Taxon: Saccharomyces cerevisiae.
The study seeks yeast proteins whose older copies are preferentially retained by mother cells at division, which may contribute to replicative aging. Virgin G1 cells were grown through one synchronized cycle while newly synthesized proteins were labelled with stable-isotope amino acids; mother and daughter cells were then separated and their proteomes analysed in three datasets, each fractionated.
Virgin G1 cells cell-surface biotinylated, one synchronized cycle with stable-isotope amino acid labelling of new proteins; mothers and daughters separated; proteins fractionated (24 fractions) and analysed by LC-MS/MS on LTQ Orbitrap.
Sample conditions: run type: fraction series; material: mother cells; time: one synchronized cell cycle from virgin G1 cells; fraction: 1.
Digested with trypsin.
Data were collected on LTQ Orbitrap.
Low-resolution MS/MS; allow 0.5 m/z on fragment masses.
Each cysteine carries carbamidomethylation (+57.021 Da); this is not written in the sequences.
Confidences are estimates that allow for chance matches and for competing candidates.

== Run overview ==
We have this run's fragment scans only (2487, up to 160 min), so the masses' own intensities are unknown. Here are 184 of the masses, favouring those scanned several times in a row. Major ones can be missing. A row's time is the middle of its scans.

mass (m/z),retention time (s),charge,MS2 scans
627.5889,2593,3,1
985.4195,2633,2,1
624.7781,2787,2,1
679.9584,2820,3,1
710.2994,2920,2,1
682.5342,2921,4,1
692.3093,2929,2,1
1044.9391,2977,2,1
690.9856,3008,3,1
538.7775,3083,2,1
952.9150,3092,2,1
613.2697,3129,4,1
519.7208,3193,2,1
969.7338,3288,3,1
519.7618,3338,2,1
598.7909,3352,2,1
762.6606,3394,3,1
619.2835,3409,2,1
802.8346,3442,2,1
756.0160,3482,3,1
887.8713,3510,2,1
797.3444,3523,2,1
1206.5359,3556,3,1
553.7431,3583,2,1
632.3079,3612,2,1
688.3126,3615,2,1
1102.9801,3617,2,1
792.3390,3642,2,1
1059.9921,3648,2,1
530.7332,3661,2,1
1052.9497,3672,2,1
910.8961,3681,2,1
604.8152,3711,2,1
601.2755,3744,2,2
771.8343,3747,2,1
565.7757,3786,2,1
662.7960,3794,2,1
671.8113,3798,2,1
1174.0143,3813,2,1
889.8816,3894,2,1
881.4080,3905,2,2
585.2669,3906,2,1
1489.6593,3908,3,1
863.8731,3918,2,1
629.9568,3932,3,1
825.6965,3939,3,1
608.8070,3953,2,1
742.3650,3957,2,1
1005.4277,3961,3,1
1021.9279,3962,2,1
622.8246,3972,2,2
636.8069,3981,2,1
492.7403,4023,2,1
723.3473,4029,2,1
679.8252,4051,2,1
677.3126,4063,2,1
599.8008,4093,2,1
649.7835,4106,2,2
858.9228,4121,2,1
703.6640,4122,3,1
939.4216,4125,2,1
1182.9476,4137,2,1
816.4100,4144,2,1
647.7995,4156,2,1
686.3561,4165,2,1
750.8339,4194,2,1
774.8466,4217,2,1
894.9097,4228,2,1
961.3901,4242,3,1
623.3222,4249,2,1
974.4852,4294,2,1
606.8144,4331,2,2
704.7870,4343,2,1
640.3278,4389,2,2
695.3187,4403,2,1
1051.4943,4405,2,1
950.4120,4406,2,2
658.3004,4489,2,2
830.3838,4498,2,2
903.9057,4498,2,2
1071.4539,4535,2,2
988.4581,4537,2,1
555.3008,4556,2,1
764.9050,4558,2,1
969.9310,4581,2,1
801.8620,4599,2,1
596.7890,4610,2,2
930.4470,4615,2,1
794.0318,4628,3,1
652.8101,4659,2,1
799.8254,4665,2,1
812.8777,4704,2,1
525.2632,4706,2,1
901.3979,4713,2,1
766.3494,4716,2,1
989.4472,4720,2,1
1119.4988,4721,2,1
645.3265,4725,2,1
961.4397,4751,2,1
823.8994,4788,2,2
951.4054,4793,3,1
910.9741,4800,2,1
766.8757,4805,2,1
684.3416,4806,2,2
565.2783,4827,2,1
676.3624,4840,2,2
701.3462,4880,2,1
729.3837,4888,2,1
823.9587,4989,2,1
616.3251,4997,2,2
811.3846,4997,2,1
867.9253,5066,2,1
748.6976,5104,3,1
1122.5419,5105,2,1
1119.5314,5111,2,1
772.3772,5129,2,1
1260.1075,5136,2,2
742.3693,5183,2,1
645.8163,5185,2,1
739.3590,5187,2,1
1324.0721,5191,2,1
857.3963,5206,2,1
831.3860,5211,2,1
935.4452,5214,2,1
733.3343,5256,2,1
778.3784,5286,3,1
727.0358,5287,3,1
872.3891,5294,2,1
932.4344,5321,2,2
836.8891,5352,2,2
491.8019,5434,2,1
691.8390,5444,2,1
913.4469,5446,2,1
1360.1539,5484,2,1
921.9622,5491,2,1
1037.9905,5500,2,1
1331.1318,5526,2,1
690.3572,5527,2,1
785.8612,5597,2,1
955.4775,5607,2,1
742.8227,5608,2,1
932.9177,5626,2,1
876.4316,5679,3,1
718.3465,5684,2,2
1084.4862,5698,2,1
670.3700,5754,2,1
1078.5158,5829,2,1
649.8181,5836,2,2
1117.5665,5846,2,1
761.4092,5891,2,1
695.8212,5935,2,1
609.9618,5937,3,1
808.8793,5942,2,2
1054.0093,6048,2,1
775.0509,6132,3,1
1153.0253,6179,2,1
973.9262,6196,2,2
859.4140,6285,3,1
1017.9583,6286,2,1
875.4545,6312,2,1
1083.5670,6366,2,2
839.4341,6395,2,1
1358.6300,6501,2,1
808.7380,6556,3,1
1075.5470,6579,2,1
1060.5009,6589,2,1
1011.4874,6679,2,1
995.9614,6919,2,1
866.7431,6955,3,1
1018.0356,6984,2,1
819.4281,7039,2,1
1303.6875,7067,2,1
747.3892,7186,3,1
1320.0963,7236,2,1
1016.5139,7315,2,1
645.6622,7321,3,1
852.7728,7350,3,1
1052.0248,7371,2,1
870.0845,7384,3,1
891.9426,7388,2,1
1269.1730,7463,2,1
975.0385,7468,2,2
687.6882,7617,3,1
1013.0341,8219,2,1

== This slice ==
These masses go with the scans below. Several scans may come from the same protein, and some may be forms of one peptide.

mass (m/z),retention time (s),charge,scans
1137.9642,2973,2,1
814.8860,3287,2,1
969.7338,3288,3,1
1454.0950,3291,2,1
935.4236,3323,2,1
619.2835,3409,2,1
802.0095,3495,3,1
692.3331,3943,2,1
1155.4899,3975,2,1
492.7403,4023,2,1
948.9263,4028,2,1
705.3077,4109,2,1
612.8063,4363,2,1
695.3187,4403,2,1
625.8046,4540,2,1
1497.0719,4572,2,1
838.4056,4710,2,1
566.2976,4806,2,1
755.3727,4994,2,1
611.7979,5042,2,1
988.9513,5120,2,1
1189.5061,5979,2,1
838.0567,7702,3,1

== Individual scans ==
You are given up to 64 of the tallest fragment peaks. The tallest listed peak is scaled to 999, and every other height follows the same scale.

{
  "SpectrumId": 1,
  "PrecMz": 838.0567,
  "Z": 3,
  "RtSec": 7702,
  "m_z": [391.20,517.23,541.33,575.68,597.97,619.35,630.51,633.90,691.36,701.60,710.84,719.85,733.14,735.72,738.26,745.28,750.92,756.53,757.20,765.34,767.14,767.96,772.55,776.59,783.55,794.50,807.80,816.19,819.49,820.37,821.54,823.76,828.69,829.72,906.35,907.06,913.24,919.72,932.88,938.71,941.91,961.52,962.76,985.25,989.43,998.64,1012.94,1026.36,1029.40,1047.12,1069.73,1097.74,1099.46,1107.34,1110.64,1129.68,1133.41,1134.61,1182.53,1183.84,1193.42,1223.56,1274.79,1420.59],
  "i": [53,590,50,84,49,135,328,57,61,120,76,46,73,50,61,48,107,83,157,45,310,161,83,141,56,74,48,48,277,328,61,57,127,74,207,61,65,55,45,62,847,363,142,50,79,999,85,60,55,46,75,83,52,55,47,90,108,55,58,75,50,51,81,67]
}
Fragment annotation:
517.23	y5
630.51	y6 +I
701.60	y7 +A
961.52	y9 +ME
619.35	b5
1110.64	b9
1223.56	b10 +I
776.59	b13 2+ +QSI
906.35	b15 2+ +ME
941.91	b16 2+ +A
998.64	b17 2+ +I
1047.12	b18 2+ +P
1183.84	b21 2+ +EGS
Peptide: DEPNYTENFIQSIMEAIPEGSK [90%]
Protein: Phosphoglucomutase 2 (PGM2, P37012)

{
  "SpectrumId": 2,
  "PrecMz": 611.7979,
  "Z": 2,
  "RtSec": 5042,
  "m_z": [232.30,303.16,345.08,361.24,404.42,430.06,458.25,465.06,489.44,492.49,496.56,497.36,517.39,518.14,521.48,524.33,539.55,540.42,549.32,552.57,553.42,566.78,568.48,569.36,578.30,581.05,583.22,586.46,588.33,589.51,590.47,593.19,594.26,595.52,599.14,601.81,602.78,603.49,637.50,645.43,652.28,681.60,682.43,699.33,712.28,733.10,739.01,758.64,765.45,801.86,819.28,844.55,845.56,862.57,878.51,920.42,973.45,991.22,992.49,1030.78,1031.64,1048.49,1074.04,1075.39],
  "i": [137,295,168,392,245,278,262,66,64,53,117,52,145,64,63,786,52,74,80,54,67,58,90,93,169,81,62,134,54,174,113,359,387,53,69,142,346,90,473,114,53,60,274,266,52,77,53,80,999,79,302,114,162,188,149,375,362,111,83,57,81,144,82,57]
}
Fragment annotation:
361.24	y2 +WR
524.33	y3 +Y
637.50	y4 +I
765.45	y5 +Q
878.51	y6 +I
992.49	y7 +N
345.08	b3 +DDN
458.25	b4 +I
699.33	b6 +QI
862.57	b7 +Y
1048.49	b8 +W
569.36	b5-NH3
682.43	b6-NH3
602.78	prec-H2O 2+
Peptide: DDNIQIYWR [99%]
Protein: Protein STU2 (STU2, P46675)

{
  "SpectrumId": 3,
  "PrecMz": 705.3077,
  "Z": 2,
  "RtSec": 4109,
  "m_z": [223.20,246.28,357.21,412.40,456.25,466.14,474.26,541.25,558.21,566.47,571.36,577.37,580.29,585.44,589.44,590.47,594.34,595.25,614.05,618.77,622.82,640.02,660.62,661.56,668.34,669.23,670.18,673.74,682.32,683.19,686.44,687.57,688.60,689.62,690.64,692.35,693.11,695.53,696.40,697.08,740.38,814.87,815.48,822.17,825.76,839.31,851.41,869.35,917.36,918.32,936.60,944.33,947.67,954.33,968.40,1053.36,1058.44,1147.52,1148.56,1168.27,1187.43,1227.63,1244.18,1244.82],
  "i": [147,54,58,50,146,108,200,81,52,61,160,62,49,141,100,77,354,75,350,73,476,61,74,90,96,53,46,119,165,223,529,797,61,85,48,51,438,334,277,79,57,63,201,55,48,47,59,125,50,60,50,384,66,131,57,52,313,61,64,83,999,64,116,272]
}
Fragment annotation:
223.20	y2 +GF
466.14	y4 +NE
839.31	y7 +DEE
954.33	y8 +D
1053.36	y9 +V
1168.27	y10 +D
357.21	b3 +KLD
456.25	b4 +V
571.36	b5 +D
686.44	b6 +D
815.48	b7 +E
944.33	b8 +E
1058.44	b9 +N
1187.43	b10 +E
594.34	b10 2+
622.82	b11 2+ +G
822.17	y7-NH3
668.34	b6-H2O
1227.63	b11-NH3
Peptide: KLDVDDEENEGF [99%]
Protein: Multiple RNA-binding domain-containing protein 1 (MRD1, Q06106)

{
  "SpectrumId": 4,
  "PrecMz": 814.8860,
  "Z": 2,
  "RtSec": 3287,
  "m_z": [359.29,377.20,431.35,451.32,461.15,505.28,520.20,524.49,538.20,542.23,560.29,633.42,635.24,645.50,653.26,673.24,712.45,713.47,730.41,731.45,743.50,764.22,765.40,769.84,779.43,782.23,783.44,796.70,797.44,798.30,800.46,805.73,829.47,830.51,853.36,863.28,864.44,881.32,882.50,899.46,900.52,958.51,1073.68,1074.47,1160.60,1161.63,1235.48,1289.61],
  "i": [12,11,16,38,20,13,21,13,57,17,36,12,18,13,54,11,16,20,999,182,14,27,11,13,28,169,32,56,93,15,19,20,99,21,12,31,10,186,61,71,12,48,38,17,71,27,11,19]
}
Fragment annotation:
377.20	y3 +ETK
505.28	y4 +Q
730.41	y6 +PQ
829.47	y7 +V
958.51	y8 +E
1073.68	y9 +D
1160.60	y10 +S
899.46	b8
451.32	b4-H2O
538.20	b5-H2O
653.26	b6-H2O
782.23	b7-H2O
881.32	b8-H2O
731.45	y6 13C
830.51	y7 13C
882.50	b8-H2O 13C
900.52	b8 13C
1161.63	y10 13C
Peptide: EPIESDEVPQQETK [99%]
Protein: Inositol hexakisphosphate and diphosphoinositol-pentakisphosphate kinase (VIP1, Q06685)

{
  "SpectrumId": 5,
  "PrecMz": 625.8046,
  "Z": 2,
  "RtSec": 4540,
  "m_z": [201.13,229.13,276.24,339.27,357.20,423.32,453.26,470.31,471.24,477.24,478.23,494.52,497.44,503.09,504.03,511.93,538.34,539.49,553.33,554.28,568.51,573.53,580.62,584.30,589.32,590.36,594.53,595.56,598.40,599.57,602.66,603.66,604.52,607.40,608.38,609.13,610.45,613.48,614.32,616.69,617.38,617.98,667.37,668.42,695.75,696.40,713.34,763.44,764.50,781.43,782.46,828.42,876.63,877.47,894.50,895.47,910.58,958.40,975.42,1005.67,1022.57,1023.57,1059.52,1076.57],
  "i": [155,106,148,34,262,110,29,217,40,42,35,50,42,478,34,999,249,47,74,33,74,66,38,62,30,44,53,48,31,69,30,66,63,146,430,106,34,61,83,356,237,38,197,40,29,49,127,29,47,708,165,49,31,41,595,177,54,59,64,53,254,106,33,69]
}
Fragment annotation:
276.24	y2 +TR
423.32	y3 +F
538.34	y4 +D
667.37	y5 +E
781.43	y6 +N
894.50	y7 +L
1022.57	y8 +Q
511.93	y8 2+
229.13	b2 +DI
357.20	b3 +Q
470.31	b4 +L
584.30	b5 +N
713.34	b6 +E
828.42	b7 +D
975.42	b8 +F
1076.57	b9 +T
763.44	y6-H2O
877.47	y7-NH3
339.27	b3-H2O
453.26	b4-NH3
696.40	b6-NH3
958.40	b8-NH3
1059.52	b9-NH3
201.13	a2
616.69	prec-H2O 2+
471.24	b4 13C
539.49	y4 13C
668.42	y5 13C
782.46	y6 13C
895.47	y7 13C
1023.57	y8 13C
Peptide: DIQLNEDFTR [99%]
Protein: YAP1-binding protein 1 (YBP1, P38315)

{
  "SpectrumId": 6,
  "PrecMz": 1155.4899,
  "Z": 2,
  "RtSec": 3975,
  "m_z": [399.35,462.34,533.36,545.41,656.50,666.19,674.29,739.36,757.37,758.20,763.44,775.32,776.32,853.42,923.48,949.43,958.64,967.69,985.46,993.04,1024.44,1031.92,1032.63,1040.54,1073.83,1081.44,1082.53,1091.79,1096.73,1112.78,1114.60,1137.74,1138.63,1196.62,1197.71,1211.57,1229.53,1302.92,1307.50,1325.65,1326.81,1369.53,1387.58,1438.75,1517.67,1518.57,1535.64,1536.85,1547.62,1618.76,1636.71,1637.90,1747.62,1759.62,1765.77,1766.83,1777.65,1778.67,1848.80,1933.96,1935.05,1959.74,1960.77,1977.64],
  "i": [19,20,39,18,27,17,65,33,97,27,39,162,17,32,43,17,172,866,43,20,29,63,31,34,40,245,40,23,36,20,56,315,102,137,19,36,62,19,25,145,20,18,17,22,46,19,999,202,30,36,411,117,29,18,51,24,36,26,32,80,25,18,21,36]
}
Fragment annotation:
462.34	y4
533.36	y5 +A
763.44	y7 +TE
923.48	y8 +C
1024.44	y9 +T
1081.44	y10 +G
1196.62	y11 +D
1325.65	y12 +E
1438.75	y13 +I
1535.64	y14 +P
1636.71	y15 +T
1765.77	y16 +E
1933.96	y18 +PA
967.69	y18 2+
1031.92	y19 2+ +E
674.29	b6
775.32	b7 +T
985.46	b9 +PI
1114.60	b10 +E
1229.53	b11 +D
1387.58	b13 +GT
1547.62	b14 +C
1777.65	b16 +TE
1848.80	b17 +A
1977.64	b18 +E
1307.50	y12-H2O
1517.67	y14-H2O
1618.76	y15-H2O
958.64	y18-H2O 2+
757.37	b7-H2O
1211.57	b11-H2O
1369.53	b13-H2O
1759.62	b16-H2O
1959.74	b18-H2O
758.20	b7-H2O 13C
776.32	b7 13C
1082.53	y10 13C
1197.71	y11 13C
1326.81	y12 13C
1637.90	y15 13C
1766.83	y16 13C
1778.67	b16 13C
1935.05	y18 13C
1960.77	b18-H2O 13C
Peptide: CSEPAETPIEDGTCTEAEVSK [99%]
Protein: Uncharacterized protein YFR016C (YFR016C, P43597)

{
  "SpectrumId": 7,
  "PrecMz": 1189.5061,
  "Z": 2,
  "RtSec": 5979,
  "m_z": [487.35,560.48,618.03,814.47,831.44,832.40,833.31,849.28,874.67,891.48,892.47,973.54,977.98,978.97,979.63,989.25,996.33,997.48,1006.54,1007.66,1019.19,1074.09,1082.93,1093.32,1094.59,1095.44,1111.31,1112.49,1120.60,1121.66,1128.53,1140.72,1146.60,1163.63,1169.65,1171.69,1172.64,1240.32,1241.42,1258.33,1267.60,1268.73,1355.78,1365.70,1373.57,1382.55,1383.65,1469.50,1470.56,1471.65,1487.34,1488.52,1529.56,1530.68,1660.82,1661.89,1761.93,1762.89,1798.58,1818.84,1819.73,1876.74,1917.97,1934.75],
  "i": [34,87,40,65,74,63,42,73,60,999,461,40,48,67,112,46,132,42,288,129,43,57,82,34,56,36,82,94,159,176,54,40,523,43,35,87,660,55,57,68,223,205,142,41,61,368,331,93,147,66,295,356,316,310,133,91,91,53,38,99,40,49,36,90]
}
Fragment annotation:
560.48	y5
891.48	y8 +PSF
1006.54	y9 +D
1120.60	y10 +N
1267.60	y11 +F
1382.55	y12 +D
1529.56	y13 +F
1660.82	y14 +M
1761.93	y15 +T
1082.93	y18 2+ +QCN
849.28	b7
996.33	b8 +F
1111.31	b9 +D
1258.33	b10 +F
1487.34	b12 +ND
1818.84	b15 +PSF
1365.70	y12-NH3
831.44	b7-H2O
979.63	b8-NH3
1093.32	b9-H2O
1094.59	b9-NH3
1240.32	b10-H2O
1241.42	b10-NH3
1469.50	b12-H2O
1470.56	b12-NH3
892.47	y8 13C
997.48	b8 13C
1007.66	y9 13C
1095.44	b9-NH3 13C
1268.73	y11 13C
1383.65	y12 13C
1471.65	b12-NH3 13C
1530.68	y13 13C
1661.89	y14 13C
1762.89	y15 13C
1819.73	b15 13C
Peptide: VDQCNTMFDFNDPSFDIQGK [99%]
Protein: Serine/threonine-protein phosphatase 2A 56 kDa regulatory subunit delta isoform (RTS1, P38903)

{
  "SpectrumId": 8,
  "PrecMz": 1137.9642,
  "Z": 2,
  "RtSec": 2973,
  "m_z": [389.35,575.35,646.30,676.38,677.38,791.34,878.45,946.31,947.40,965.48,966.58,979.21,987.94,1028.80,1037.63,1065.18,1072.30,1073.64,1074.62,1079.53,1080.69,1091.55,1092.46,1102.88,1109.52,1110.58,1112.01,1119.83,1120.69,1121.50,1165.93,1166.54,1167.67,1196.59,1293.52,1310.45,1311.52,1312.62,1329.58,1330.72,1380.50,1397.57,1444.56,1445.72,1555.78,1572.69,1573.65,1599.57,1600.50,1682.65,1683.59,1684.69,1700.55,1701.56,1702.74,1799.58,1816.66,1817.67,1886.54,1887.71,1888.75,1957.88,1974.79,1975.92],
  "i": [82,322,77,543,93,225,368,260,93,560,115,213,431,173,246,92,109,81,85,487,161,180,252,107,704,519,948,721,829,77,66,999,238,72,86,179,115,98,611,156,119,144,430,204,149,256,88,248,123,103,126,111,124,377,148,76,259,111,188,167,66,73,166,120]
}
Fragment annotation:
389.35	y3 +NQK
575.35	y5 +GE
676.38	y6 +T
791.34	y7 +D
878.45	y8 +S
965.48	y9 +S
1079.53	y10 +N
1166.54	y11 +S
1329.58	y12 +Y
1444.56	y13 +D
1572.69	y14 +Q
1701.56	y15 +E
1816.66	y16 +D
1974.79	y18 +SA
987.94	y18 2+
1037.63	y19 2+ +V
946.31	b9
1109.52	b10 +Y
1196.59	b11 +S
1310.45	b12 +N
1397.57	b13 +S
1599.57	b15 +SD
1700.55	b16 +T
1957.88	y18-NH3
1091.55	b10-H2O
1092.46	b10-NH3
1293.52	b12-NH3
1380.50	b13-NH3
1682.65	b16-H2O
677.38	y6 13C
947.40	b9 13C
966.58	y9 13C
1080.69	y10 13C
1110.58	b10 13C
1167.67	y11 13C
1311.52	b12 13C
1330.72	y12 13C
1445.72	y13 13C
1573.65	y14 13C
1600.50	b15 13C
1702.74	y15 13C
1817.67	y16 13C
1975.92	y18 13C
Peptide: NSVSADEQDYSNSSDTGENQK [99%]
Protein: Ribonuclease H2 subunit B (RNH202, Q05635)

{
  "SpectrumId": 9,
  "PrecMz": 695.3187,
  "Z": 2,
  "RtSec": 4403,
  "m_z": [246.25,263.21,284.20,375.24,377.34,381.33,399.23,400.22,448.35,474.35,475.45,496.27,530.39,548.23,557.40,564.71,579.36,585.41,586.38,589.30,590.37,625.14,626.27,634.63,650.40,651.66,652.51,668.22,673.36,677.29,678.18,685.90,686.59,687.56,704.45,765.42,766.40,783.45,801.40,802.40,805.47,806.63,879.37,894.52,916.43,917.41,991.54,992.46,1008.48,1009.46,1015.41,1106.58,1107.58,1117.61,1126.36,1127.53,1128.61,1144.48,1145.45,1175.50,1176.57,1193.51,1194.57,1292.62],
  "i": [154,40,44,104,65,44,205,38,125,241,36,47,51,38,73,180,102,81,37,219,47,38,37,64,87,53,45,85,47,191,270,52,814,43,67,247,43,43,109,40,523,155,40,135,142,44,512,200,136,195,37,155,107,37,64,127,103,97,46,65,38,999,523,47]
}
Fragment annotation:
246.25	y2 +AR
375.24	y3 +E
474.35	y4 +V
589.30	y5 +D
704.45	y6 +D
805.47	y7 +T
991.54	y8 +W
496.27	y8 2+
1106.58	y9 +D
1193.51	y10 +S
1292.62	y11 +V
284.20	b3 +PVS
399.23	b4 +D
585.41	b5 +W
801.40	b7 +TD
916.43	b8 +D
1015.41	b9 +V
1144.48	b10 +E
1175.50	y10-H2O
381.33	b4-H2O
783.45	b7-H2O
557.40	a5
686.59	prec-H2O 2+
400.22	b4 13C
475.45	y4 13C
586.38	b5 13C
590.37	y5 13C
802.40	b7 13C
806.63	y7 13C
917.41	b8 13C
992.46	y8 13C
1107.58	y9 13C
1145.45	b10 13C
1194.57	y10 13C
Peptide: PVSDWTDDVEAR [99%]
Protein: Pyruvate kinase 1 (CDC19, P00549)

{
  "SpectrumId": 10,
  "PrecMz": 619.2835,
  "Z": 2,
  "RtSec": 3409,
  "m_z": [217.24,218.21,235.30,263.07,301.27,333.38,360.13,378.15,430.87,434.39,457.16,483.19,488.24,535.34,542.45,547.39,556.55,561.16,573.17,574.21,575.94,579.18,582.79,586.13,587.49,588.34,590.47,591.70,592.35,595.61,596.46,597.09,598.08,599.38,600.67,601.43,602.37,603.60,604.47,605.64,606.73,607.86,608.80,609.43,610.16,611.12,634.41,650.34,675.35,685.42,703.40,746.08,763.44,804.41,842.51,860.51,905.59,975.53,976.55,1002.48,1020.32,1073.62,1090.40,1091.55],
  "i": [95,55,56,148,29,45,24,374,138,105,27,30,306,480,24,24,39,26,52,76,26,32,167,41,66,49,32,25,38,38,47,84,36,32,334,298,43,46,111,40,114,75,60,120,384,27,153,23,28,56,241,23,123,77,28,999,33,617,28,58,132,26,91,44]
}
Fragment annotation:
218.21	y2 +AK
333.38	y3 +D
434.39	y4 +T
535.34	y5 +T
634.41	y6 +V
763.44	y7 +E
860.51	y8 +P
430.87	y8 2+
975.53	y9 +D
488.24	y9 2+
1090.40	y10 +D
263.07	b2 +FD
378.15	b3 +D
604.47	b5 +PE
703.40	b6 +V
804.41	b7 +T
905.59	b8 +T
1091.55	b10 +DA
842.51	y8-H2O
360.13	b3-H2O
457.16	b4-H2O
685.42	b6-H2O
1002.48	b9-H2O
235.30	a2
675.35	a6
610.16	prec-H2O 2+
605.64	b5 13C
976.55	y9 13C
Peptide: FDDPEVTTDAK [99%]
Protein: Heat shock protein SSA3 (SSA3, P09435)

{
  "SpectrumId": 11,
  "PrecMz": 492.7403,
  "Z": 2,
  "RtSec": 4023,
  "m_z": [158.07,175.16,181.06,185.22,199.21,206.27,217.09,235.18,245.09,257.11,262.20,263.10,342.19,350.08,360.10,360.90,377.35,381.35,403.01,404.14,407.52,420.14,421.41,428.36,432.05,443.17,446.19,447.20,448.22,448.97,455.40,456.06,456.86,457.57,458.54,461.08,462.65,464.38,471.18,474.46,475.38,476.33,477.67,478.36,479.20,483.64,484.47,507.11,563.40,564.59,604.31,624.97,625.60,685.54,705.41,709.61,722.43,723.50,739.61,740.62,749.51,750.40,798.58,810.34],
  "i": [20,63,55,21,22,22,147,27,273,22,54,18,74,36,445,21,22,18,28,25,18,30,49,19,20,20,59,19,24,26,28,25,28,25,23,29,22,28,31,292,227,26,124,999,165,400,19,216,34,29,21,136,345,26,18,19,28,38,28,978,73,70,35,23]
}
Fragment annotation:
181.06	y1 +R(+6)
381.35	y3 +LS
478.36	y4 +P
625.60	y5 +F
740.62	y6 +D
245.09	b2 +DE
360.10	b3 +D
507.11	b4 +F
604.31	b5 +P
722.43	y6-H2O
342.19	b3-H2O
217.09	a2
483.64	prec-H2O 2+
479.20	y4 13C
Peptide: DEDFPLSR(+6) [99%]
Protein: rRNA biogenesis protein RRP5 (RRP5, Q05022)

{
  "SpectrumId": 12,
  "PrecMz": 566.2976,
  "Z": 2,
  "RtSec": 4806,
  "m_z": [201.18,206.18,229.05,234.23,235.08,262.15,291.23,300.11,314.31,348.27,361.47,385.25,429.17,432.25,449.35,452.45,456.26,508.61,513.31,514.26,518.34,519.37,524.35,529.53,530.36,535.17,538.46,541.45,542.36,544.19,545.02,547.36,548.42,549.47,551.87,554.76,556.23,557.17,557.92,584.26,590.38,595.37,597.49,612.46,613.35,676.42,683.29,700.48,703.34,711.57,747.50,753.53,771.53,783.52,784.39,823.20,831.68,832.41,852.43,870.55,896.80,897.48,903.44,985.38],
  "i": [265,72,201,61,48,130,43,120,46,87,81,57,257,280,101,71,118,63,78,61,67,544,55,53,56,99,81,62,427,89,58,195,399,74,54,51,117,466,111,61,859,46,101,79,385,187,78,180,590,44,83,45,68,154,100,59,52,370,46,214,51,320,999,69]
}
Fragment annotation:
262.15	y2 +DK
432.25	y4 +AV
519.37	y5 +S
590.38	y6 +A
703.34	y7 +I
832.41	y8 +E
903.44	y9 +A
452.45	y9 2+
229.05	b2 +DI
300.11	b3 +A
429.17	b4 +E
542.36	b5 +I
613.35	b6 +A
700.48	b7 +S
771.53	b8 +A
870.55	b9 +V
985.38	b10 +D
524.35	b5-H2O
595.37	b6-H2O
852.43	b9-H2O
201.18	a2
557.17	prec-H2O 2+
Peptide: DIAEIASAVDK [99%]
Protein: Homocysteine S-methyltransferase 1 (MHT1, Q12525)

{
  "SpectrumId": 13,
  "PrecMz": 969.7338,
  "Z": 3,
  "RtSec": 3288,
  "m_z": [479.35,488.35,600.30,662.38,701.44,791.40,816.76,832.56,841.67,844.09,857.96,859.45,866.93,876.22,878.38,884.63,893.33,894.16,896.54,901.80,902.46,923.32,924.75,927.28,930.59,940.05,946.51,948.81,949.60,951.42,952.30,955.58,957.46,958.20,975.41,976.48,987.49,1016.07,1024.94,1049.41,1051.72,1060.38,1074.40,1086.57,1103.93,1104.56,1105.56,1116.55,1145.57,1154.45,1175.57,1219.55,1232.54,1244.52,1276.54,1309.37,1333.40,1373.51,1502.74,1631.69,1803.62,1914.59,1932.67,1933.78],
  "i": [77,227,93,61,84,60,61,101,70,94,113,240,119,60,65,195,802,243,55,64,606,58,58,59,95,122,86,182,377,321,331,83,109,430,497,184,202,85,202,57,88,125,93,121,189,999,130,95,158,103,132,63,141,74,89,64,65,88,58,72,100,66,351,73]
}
Fragment annotation:
662.38	y5
791.40	y6 +E
878.38	y7 +S
975.41	y8 +P
488.35	y8 2+
1104.56	y9 +E
1175.57	y10 +A
1276.54	y11 +T
832.56	y14 2+ +EEE
896.54	y15 2+ +Q
1024.94	y17 2+ +QE
1060.38	y18 2+ +A
1103.93	y19 2+ +S
1154.45	y20 2+ +T
600.30	b5
701.44	b6 +T
859.45	b8 +SA
987.49	b9 +Q
1116.55	b10 +E
1244.52	b11 +Q
1373.51	b12 +E
1502.74	b13 +E
1631.69	b14 +E
866.93	b15 2+ +T
902.46	b16 2+ +A
1932.67	b17 +E
957.46	y8-H2O
1086.57	y9-H2O
1051.72	y18-H2O 2+
1145.57	y20-H2O 2+
857.96	b15-H2O 2+
893.33	b16-H2O 2+
958.20	b17-H2O 2+
976.48	y8 13C
1105.56	y9 13C
1933.78	b17 13C
Peptide: VNEQETSAQEQEEETAEPSEENEDR [99%]
Protein: RNA polymerase II degradation factor 1 (DEF1, P35732)

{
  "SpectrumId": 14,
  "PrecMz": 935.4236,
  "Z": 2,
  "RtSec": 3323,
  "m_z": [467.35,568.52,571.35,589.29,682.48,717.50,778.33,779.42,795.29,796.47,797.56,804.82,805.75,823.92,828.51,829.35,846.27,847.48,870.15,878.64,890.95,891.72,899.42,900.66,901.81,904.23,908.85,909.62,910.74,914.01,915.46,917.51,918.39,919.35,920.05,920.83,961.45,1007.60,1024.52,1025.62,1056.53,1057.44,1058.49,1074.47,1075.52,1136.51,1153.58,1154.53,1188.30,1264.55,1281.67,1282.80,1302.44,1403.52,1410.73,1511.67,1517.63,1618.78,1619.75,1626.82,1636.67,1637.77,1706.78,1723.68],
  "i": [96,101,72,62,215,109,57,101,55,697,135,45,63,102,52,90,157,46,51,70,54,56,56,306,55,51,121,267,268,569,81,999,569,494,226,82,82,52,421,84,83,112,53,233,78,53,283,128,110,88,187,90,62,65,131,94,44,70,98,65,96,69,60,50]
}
Fragment annotation:
467.35	y4
568.52	y5 +T
682.48	y6 +N
796.47	y7 +N
909.62	y8 +I
1024.52	y9 +D
1153.58	y10 +E
1281.67	y11 +Q
1410.73	y12 +E
1511.67	y13 +T
1626.82	y14 +D
878.64	y15 2+ +E
589.29	b5
717.50	b6 +Q
846.27	b7 +E
961.45	b8 +D
1074.47	b9 +I
1188.30	b10 +N
1302.44	b11 +N
1403.52	b12 +T
1517.63	b13 +N
778.33	y7-H2O
779.42	y7-NH3
891.72	y8-H2O
1007.60	y9-NH3
1136.51	y10-NH3
571.35	b5-H2O
828.51	b7-H2O
829.35	b7-NH3
1056.53	b9-H2O
1057.44	b9-NH3
797.56	y7 13C
1025.62	y9 13C
1058.49	b9-NH3 13C
1075.52	b9 13C
1154.53	y10 13C
1282.80	y11 13C
Peptide: NEDTEQEDINNTNLSK(+6) [99%]
Protein: Histidine permease (HIP1, P06775)

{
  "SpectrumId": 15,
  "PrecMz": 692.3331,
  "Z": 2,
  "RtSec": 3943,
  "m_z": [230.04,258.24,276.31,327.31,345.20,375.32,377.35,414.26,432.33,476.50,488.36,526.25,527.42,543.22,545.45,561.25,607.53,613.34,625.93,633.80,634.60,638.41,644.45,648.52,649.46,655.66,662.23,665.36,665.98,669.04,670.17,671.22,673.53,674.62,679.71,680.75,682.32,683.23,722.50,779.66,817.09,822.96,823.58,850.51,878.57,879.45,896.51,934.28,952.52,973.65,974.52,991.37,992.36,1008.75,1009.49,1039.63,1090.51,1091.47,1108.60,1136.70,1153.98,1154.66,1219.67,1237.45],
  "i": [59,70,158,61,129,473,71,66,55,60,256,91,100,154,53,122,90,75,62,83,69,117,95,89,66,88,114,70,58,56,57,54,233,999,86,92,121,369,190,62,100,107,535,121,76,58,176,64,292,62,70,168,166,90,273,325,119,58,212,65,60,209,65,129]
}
Fragment annotation:
607.53	y5
722.50	y6 +D
823.58	y7 +T
952.52	y8 +E
1039.63	y9 +S
1154.66	y10 +D
230.04	b2 +DN
345.20	b3 +D
432.33	b4 +S
561.25	b5 +E
662.23	b6 +T
476.50	y4-H2O
1136.70	y10-H2O
625.93	y11-H2O 2+
414.26	b4-H2O
543.22	b5-H2O
683.23	prec-H2O 2+
Peptide: DNDSETDLIVEK(+6) [99%]
Protein: YAP1-binding protein 1 (YBP1, P38315)

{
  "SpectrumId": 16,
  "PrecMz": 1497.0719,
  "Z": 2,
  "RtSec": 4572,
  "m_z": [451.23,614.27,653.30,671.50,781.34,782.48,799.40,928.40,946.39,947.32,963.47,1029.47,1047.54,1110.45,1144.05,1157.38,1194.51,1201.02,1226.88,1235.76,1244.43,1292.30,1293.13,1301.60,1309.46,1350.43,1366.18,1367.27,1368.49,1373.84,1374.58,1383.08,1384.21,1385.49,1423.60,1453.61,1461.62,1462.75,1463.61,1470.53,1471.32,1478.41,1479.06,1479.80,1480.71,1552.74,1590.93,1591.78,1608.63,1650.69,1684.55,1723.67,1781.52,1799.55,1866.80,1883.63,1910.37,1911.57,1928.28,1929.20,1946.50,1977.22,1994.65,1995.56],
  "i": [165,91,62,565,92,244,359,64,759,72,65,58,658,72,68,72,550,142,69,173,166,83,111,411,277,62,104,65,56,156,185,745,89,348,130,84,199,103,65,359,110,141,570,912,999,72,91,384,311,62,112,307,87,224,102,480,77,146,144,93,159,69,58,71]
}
Fragment annotation:
451.23	y4
614.27	y5 +Y
671.50	y6 +G
799.40	y7 +Q
946.39	y8 +F
1047.54	y9 +T
1194.51	y10 +F
1309.46	y11 +D
1423.60	y12 +N
1480.71	y13 +G
1608.63	y14 +Q
1723.67	y15 +D
1883.63	y16 +C
1144.05	y19 2+ +NCE
1201.02	y20 2+ +N
1244.43	y21 2+ +S
1301.60	y22 2+ +N
1383.08	y23 2+ +Y
1110.45	b9
1385.49	b11 +CD
1684.55	b14 +QGN
1799.55	b15 +D
1946.50	b16 +F
653.30	y6-H2O
781.34	y7-H2O
928.40	y8-H2O
1029.47	y9-H2O
1866.80	y16-NH3
1994.65	y17-H2O
963.47	b8-H2O
1552.74	b13-H2O
1781.52	b15-H2O
947.32	y8 13C
1995.56	y17-H2O 13C
Peptide: EVYNSNNCECDQGNDFTFQGYSCGK [99%]
Protein: Glycolipid 2-alpha-mannosyltransferase (KRE2, P27809)

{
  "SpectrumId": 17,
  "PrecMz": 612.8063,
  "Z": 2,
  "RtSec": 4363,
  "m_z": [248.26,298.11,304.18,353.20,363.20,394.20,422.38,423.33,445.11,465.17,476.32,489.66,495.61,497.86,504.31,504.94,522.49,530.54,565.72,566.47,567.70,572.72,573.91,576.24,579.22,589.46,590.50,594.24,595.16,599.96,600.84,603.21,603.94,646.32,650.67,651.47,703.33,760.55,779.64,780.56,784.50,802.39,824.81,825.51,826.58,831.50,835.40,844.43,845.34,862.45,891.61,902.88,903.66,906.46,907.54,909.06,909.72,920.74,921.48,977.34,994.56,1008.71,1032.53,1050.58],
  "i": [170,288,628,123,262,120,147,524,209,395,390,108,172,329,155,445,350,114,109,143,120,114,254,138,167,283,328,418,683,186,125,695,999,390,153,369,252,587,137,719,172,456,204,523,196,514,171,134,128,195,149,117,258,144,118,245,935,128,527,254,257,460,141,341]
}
Fragment annotation:
423.33	y3 +LER(+6)
522.49	y4 +V
651.47	y5 +E
780.56	y6 +E
909.72	y7 +E
1008.71	y8 +V
504.94	y8 2+
703.33	b6
802.39	b7 +V
891.61	y7-H2O
784.50	b7-H2O
603.94	prec-H2O 2+
Peptide: DTVEEEVLER(+6) [99%]
Protein: Chromo domain-containing protein 1 (CHD1, P32657)

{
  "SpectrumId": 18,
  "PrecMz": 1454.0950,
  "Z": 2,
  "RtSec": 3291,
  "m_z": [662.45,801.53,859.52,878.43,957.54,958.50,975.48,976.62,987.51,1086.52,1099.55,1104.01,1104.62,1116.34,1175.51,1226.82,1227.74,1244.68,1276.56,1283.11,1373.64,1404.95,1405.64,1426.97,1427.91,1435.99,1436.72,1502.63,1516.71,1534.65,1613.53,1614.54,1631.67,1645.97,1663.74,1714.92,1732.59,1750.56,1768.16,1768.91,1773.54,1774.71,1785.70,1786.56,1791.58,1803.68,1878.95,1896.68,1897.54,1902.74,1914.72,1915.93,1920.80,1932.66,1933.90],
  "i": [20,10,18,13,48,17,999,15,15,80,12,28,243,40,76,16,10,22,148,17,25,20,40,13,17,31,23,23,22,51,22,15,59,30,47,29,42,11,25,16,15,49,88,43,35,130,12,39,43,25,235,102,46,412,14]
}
Same neutral mass as scan 13, at another charge and at about the same time. Recurring here: that scan's b14, b17, y7, y8, y9, y10, y11 and y19 2+.
Fragment annotation:
878.43	y7
975.48	y8 +P
1104.62	y9 +E
1175.51	y10 +A
1276.56	y11 +T
1405.64	y12 +E
1534.65	y13 +E
1663.74	y14 +E
1791.58	y15 +Q
1920.80	y16 +E
1104.01	y19 2+ +SAQ
987.51	b9
1116.34	b10 +E
1244.68	b11 +Q
1373.64	b12 +E
1502.63	b13 +E
1631.67	b14 +E
1732.59	b15 +T
1803.68	b16 +A
1932.66	b17 +E
957.54	y8-H2O
1086.52	y9-H2O
1516.71	y13-H2O
1774.71	y15-NH3
1902.74	y16-H2O
1613.53	b14-H2O
1714.92	b15-H2O
1785.70	b16-H2O
1914.72	b17-H2O
976.62	y8 13C
1786.56	b16-H2O 13C
Peptide: VNEQETSAQEQEEETAEPSEENEDR [99%]
Protein: RNA polymerase II degradation factor 1 (DEF1, P35732)

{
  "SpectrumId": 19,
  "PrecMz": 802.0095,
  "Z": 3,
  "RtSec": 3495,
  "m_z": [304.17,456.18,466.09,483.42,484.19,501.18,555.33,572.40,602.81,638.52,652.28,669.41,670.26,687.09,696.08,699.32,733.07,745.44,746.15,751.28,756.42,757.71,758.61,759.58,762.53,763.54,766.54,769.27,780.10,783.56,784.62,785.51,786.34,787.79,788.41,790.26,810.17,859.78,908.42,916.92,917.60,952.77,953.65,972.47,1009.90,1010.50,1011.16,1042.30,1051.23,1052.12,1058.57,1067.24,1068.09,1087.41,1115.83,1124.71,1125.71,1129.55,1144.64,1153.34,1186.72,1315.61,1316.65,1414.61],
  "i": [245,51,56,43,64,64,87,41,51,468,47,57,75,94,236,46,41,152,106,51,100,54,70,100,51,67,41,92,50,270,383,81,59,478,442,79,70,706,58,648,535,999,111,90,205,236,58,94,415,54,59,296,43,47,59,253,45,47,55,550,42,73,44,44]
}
Fragment annotation:
304.17	y2 +ER
602.81	y10 2+
638.52	y11 2+ +A
696.08	y12 2+ +D
745.44	y13 2+ +V
810.17	y14 2+ +E
859.78	y15 2+ +V
916.92	y16 2+ +D
952.77	y17 2+ +A
1009.90	y18 2+ +D
1067.24	y19 2+ +N
1124.71	y20 2+ +D
1153.34	y21 2+ +G
501.18	b5
572.40	b6 +A
1051.23	b20 2+
484.19	b5-NH3
555.33	b6-NH3
670.26	b7-NH3
687.09	b7 or y12-H2O 2+
769.27	b8-NH3 or y21 3+
1042.30	b20-H2O 2+ or b20-NH3 2+
Peptide: VGDNDADVEVDAGEREENADER [99%]
Protein: Probable transcriptional regulatory protein STB4 (STB4, P50104)

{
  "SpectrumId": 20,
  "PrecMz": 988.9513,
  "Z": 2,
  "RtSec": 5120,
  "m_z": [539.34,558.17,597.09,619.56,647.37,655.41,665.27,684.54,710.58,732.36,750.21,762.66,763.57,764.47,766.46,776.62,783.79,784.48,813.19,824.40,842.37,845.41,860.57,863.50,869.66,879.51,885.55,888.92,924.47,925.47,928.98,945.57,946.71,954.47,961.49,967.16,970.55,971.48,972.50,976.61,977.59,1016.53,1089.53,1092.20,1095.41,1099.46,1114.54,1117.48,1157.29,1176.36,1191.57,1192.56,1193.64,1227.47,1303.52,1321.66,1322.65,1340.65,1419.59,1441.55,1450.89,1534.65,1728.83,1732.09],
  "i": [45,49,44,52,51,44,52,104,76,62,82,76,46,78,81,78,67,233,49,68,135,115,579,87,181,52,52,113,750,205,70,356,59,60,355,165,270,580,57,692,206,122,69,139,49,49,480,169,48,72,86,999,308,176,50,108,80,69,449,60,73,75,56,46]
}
Fragment annotation:
860.57	y7
961.49	y8 +T
1419.59	y12
710.58	y12 2+
1534.65	y13 +D
824.40	y14 2+ +I
888.92	y15 2+ +E
945.57	y16 2+ +I
558.17	b5
655.41	b6 +P
784.48	b7 +E
885.55	b8 +T
1016.53	b9 +M
1117.48	b10 +T
842.37	y7-H2O
766.46	b7-H2O
1099.46	b10-H2O
1089.53	a10
Peptide: SIEIDPETMTPEEMAQR [99%]
Protein: Protein MPE1 (MPE1, P35728)

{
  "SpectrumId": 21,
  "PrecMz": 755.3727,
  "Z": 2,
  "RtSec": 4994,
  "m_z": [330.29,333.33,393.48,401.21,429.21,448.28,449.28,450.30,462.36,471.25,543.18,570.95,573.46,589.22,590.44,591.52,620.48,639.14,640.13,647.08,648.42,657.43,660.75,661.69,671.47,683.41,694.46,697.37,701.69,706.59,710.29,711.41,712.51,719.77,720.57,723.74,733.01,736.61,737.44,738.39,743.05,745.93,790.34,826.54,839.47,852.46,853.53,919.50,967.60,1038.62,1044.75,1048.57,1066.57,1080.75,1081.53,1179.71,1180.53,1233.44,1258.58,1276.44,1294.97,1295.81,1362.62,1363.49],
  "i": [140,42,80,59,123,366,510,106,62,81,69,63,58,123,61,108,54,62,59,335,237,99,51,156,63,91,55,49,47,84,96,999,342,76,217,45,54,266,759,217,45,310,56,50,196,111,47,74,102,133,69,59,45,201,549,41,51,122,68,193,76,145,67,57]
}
Fragment annotation:
839.47	y7
967.60	y8 +Q
1081.53	y9 +N
1180.53	y10 +V
1295.81	y11 +D
648.42	y11 2+
330.29	b3 +DVD
429.21	b4 +V
543.18	b5 +N
671.47	b6 +Q
401.21	a4
745.93	prec-H2O 2+
Peptide: DVDVNQLEEEVSK(+6) [99%]
Protein: 60S ribosome subunit biogenesis protein NOP8 (NOP8, Q08287)

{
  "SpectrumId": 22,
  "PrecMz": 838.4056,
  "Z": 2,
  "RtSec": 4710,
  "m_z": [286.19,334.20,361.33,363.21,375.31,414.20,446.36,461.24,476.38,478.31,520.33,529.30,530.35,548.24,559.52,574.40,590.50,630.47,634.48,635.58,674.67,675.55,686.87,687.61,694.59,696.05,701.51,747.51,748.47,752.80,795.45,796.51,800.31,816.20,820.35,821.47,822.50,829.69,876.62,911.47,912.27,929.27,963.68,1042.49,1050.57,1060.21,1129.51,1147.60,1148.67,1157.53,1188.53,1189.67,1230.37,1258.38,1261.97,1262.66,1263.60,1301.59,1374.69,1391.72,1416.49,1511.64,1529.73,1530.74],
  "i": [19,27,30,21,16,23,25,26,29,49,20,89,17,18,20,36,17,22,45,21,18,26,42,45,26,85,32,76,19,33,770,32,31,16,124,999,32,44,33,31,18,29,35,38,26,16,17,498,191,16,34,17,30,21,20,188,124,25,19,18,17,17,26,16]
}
Fragment annotation:
634.48	y6
747.51	y7 +L
876.62	y8 +E
963.68	y9 +S
1050.57	y10 +S
1147.60	y11 +P
574.40	y11 2+
1262.66	y12 +D
696.05	y13 2+ +Q
286.19	b3 +DGL
414.20	b4 +Q
529.30	b5 +D
800.31	b8 +PSS
1042.49	b10 +EL
1157.53	b11 +D
1529.73	b15
686.87	y13-H2O 2+
911.47	b9-H2O
829.69	prec-H2O 2+
530.35	b5 13C
635.58	y6 13C
748.47	y7 13C
1148.67	y11 13C
1263.60	y12 13C
1530.74	b15 13C
Peptide: DGLQDPSSELDTSALK [99%]
Protein: Protein adenylyltransferase SelO, mitochondrial (FMP40, Q08968)

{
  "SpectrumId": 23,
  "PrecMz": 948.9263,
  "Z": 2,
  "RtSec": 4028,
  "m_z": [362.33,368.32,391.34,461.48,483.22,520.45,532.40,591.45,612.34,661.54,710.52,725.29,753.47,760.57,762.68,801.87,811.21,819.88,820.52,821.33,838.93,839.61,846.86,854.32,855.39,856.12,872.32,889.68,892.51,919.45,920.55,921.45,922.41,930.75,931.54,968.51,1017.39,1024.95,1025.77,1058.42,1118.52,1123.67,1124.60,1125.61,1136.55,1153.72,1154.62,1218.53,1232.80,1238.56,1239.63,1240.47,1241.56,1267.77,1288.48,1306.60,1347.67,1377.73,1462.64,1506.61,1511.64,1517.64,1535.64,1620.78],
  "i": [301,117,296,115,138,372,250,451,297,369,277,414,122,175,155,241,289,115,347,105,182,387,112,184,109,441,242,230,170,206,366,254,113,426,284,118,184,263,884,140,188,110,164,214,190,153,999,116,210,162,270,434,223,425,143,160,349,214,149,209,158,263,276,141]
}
Fragment annotation:
710.52	y6
839.61	y7 +E
968.51	y8 +E
1025.77	y9 +G
1154.62	y10 +E
1267.77	y11 +I
820.52	y14 2+ +QDE
1058.42	b9
368.32	b3-H2O
483.22	b4-H2O
612.34	b5-H2O
Peptide: EQQDEIEGEELAESER(+6) [99%]
Protein: Essential nuclear protein 1 (ENP1, P38333)

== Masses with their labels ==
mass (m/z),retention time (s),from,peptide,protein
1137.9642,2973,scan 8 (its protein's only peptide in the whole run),NSVSADEQDYSNSSDTGENQK,RNH202 (rests on one peptide)
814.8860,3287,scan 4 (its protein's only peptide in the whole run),EPIESDEVPQQETK,VIP1 (rests on one peptide)
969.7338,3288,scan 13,VNEQETSAQEQEEETAEPSEENEDR,DEF1
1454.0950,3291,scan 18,VNEQETSAQEQEEETAEPSEENEDR,DEF1
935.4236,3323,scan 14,NEDTEQEDINNTNLSK(+6),HIP1
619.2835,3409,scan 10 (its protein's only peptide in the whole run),FDDPEVTTDAK,SSA3 (rests on one peptide)
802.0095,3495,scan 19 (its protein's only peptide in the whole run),VGDNDADVEVDAGEREENADER,STB4 (rests on one peptide)
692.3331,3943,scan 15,DNDSETDLIVEK(+6),YBP1
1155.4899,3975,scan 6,CSEPAETPIEDGTCTEAEVSK,YFR016C
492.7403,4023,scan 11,DEDFPLSR(+6),RRP5
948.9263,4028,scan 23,EQQDEIEGEELAESER(+6),ENP1
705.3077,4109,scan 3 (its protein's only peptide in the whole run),KLDVDDEENEGF,MRD1 (rests on one peptide)
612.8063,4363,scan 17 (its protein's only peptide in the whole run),DTVEEEVLER(+6),CHD1 (rests on one peptide)
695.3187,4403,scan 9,PVSDWTDDVEAR,CDC19
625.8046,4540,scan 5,DIQLNEDFTR,YBP1
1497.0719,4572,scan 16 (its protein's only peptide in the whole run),EVYNSNNCECDQGNDFTFQGYSCGK,KRE2 (rests on one peptide)
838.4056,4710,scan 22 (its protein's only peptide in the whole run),DGLQDPSSELDTSALK,FMP40 (rests on one peptide)
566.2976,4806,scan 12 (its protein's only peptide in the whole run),DIAEIASAVDK,MHT1 (rests on one peptide)
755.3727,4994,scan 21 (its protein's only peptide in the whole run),DVDVNQLEEEVSK(+6),NOP8 (rests on one peptide)
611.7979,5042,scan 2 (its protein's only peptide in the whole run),DDNIQIYWR,STU2 (rests on one peptide)
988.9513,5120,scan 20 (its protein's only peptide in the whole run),SIEIDPETMTPEEMAQR,MPE1 (rests on one peptide)
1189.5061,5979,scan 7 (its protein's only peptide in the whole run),VDQCNTMFDFNDPSFDIQGK,RTS1 (rests on one peptide)
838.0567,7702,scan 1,DEPNYTENFIQSIMEAIPEGSK,PGM2

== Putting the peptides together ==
- Scans 5 and 15: 2 peptides of YAP1-binding protein 1 (YBP1, P38315). These scans cover residues 248-257 and 549-560 of its 674 residues.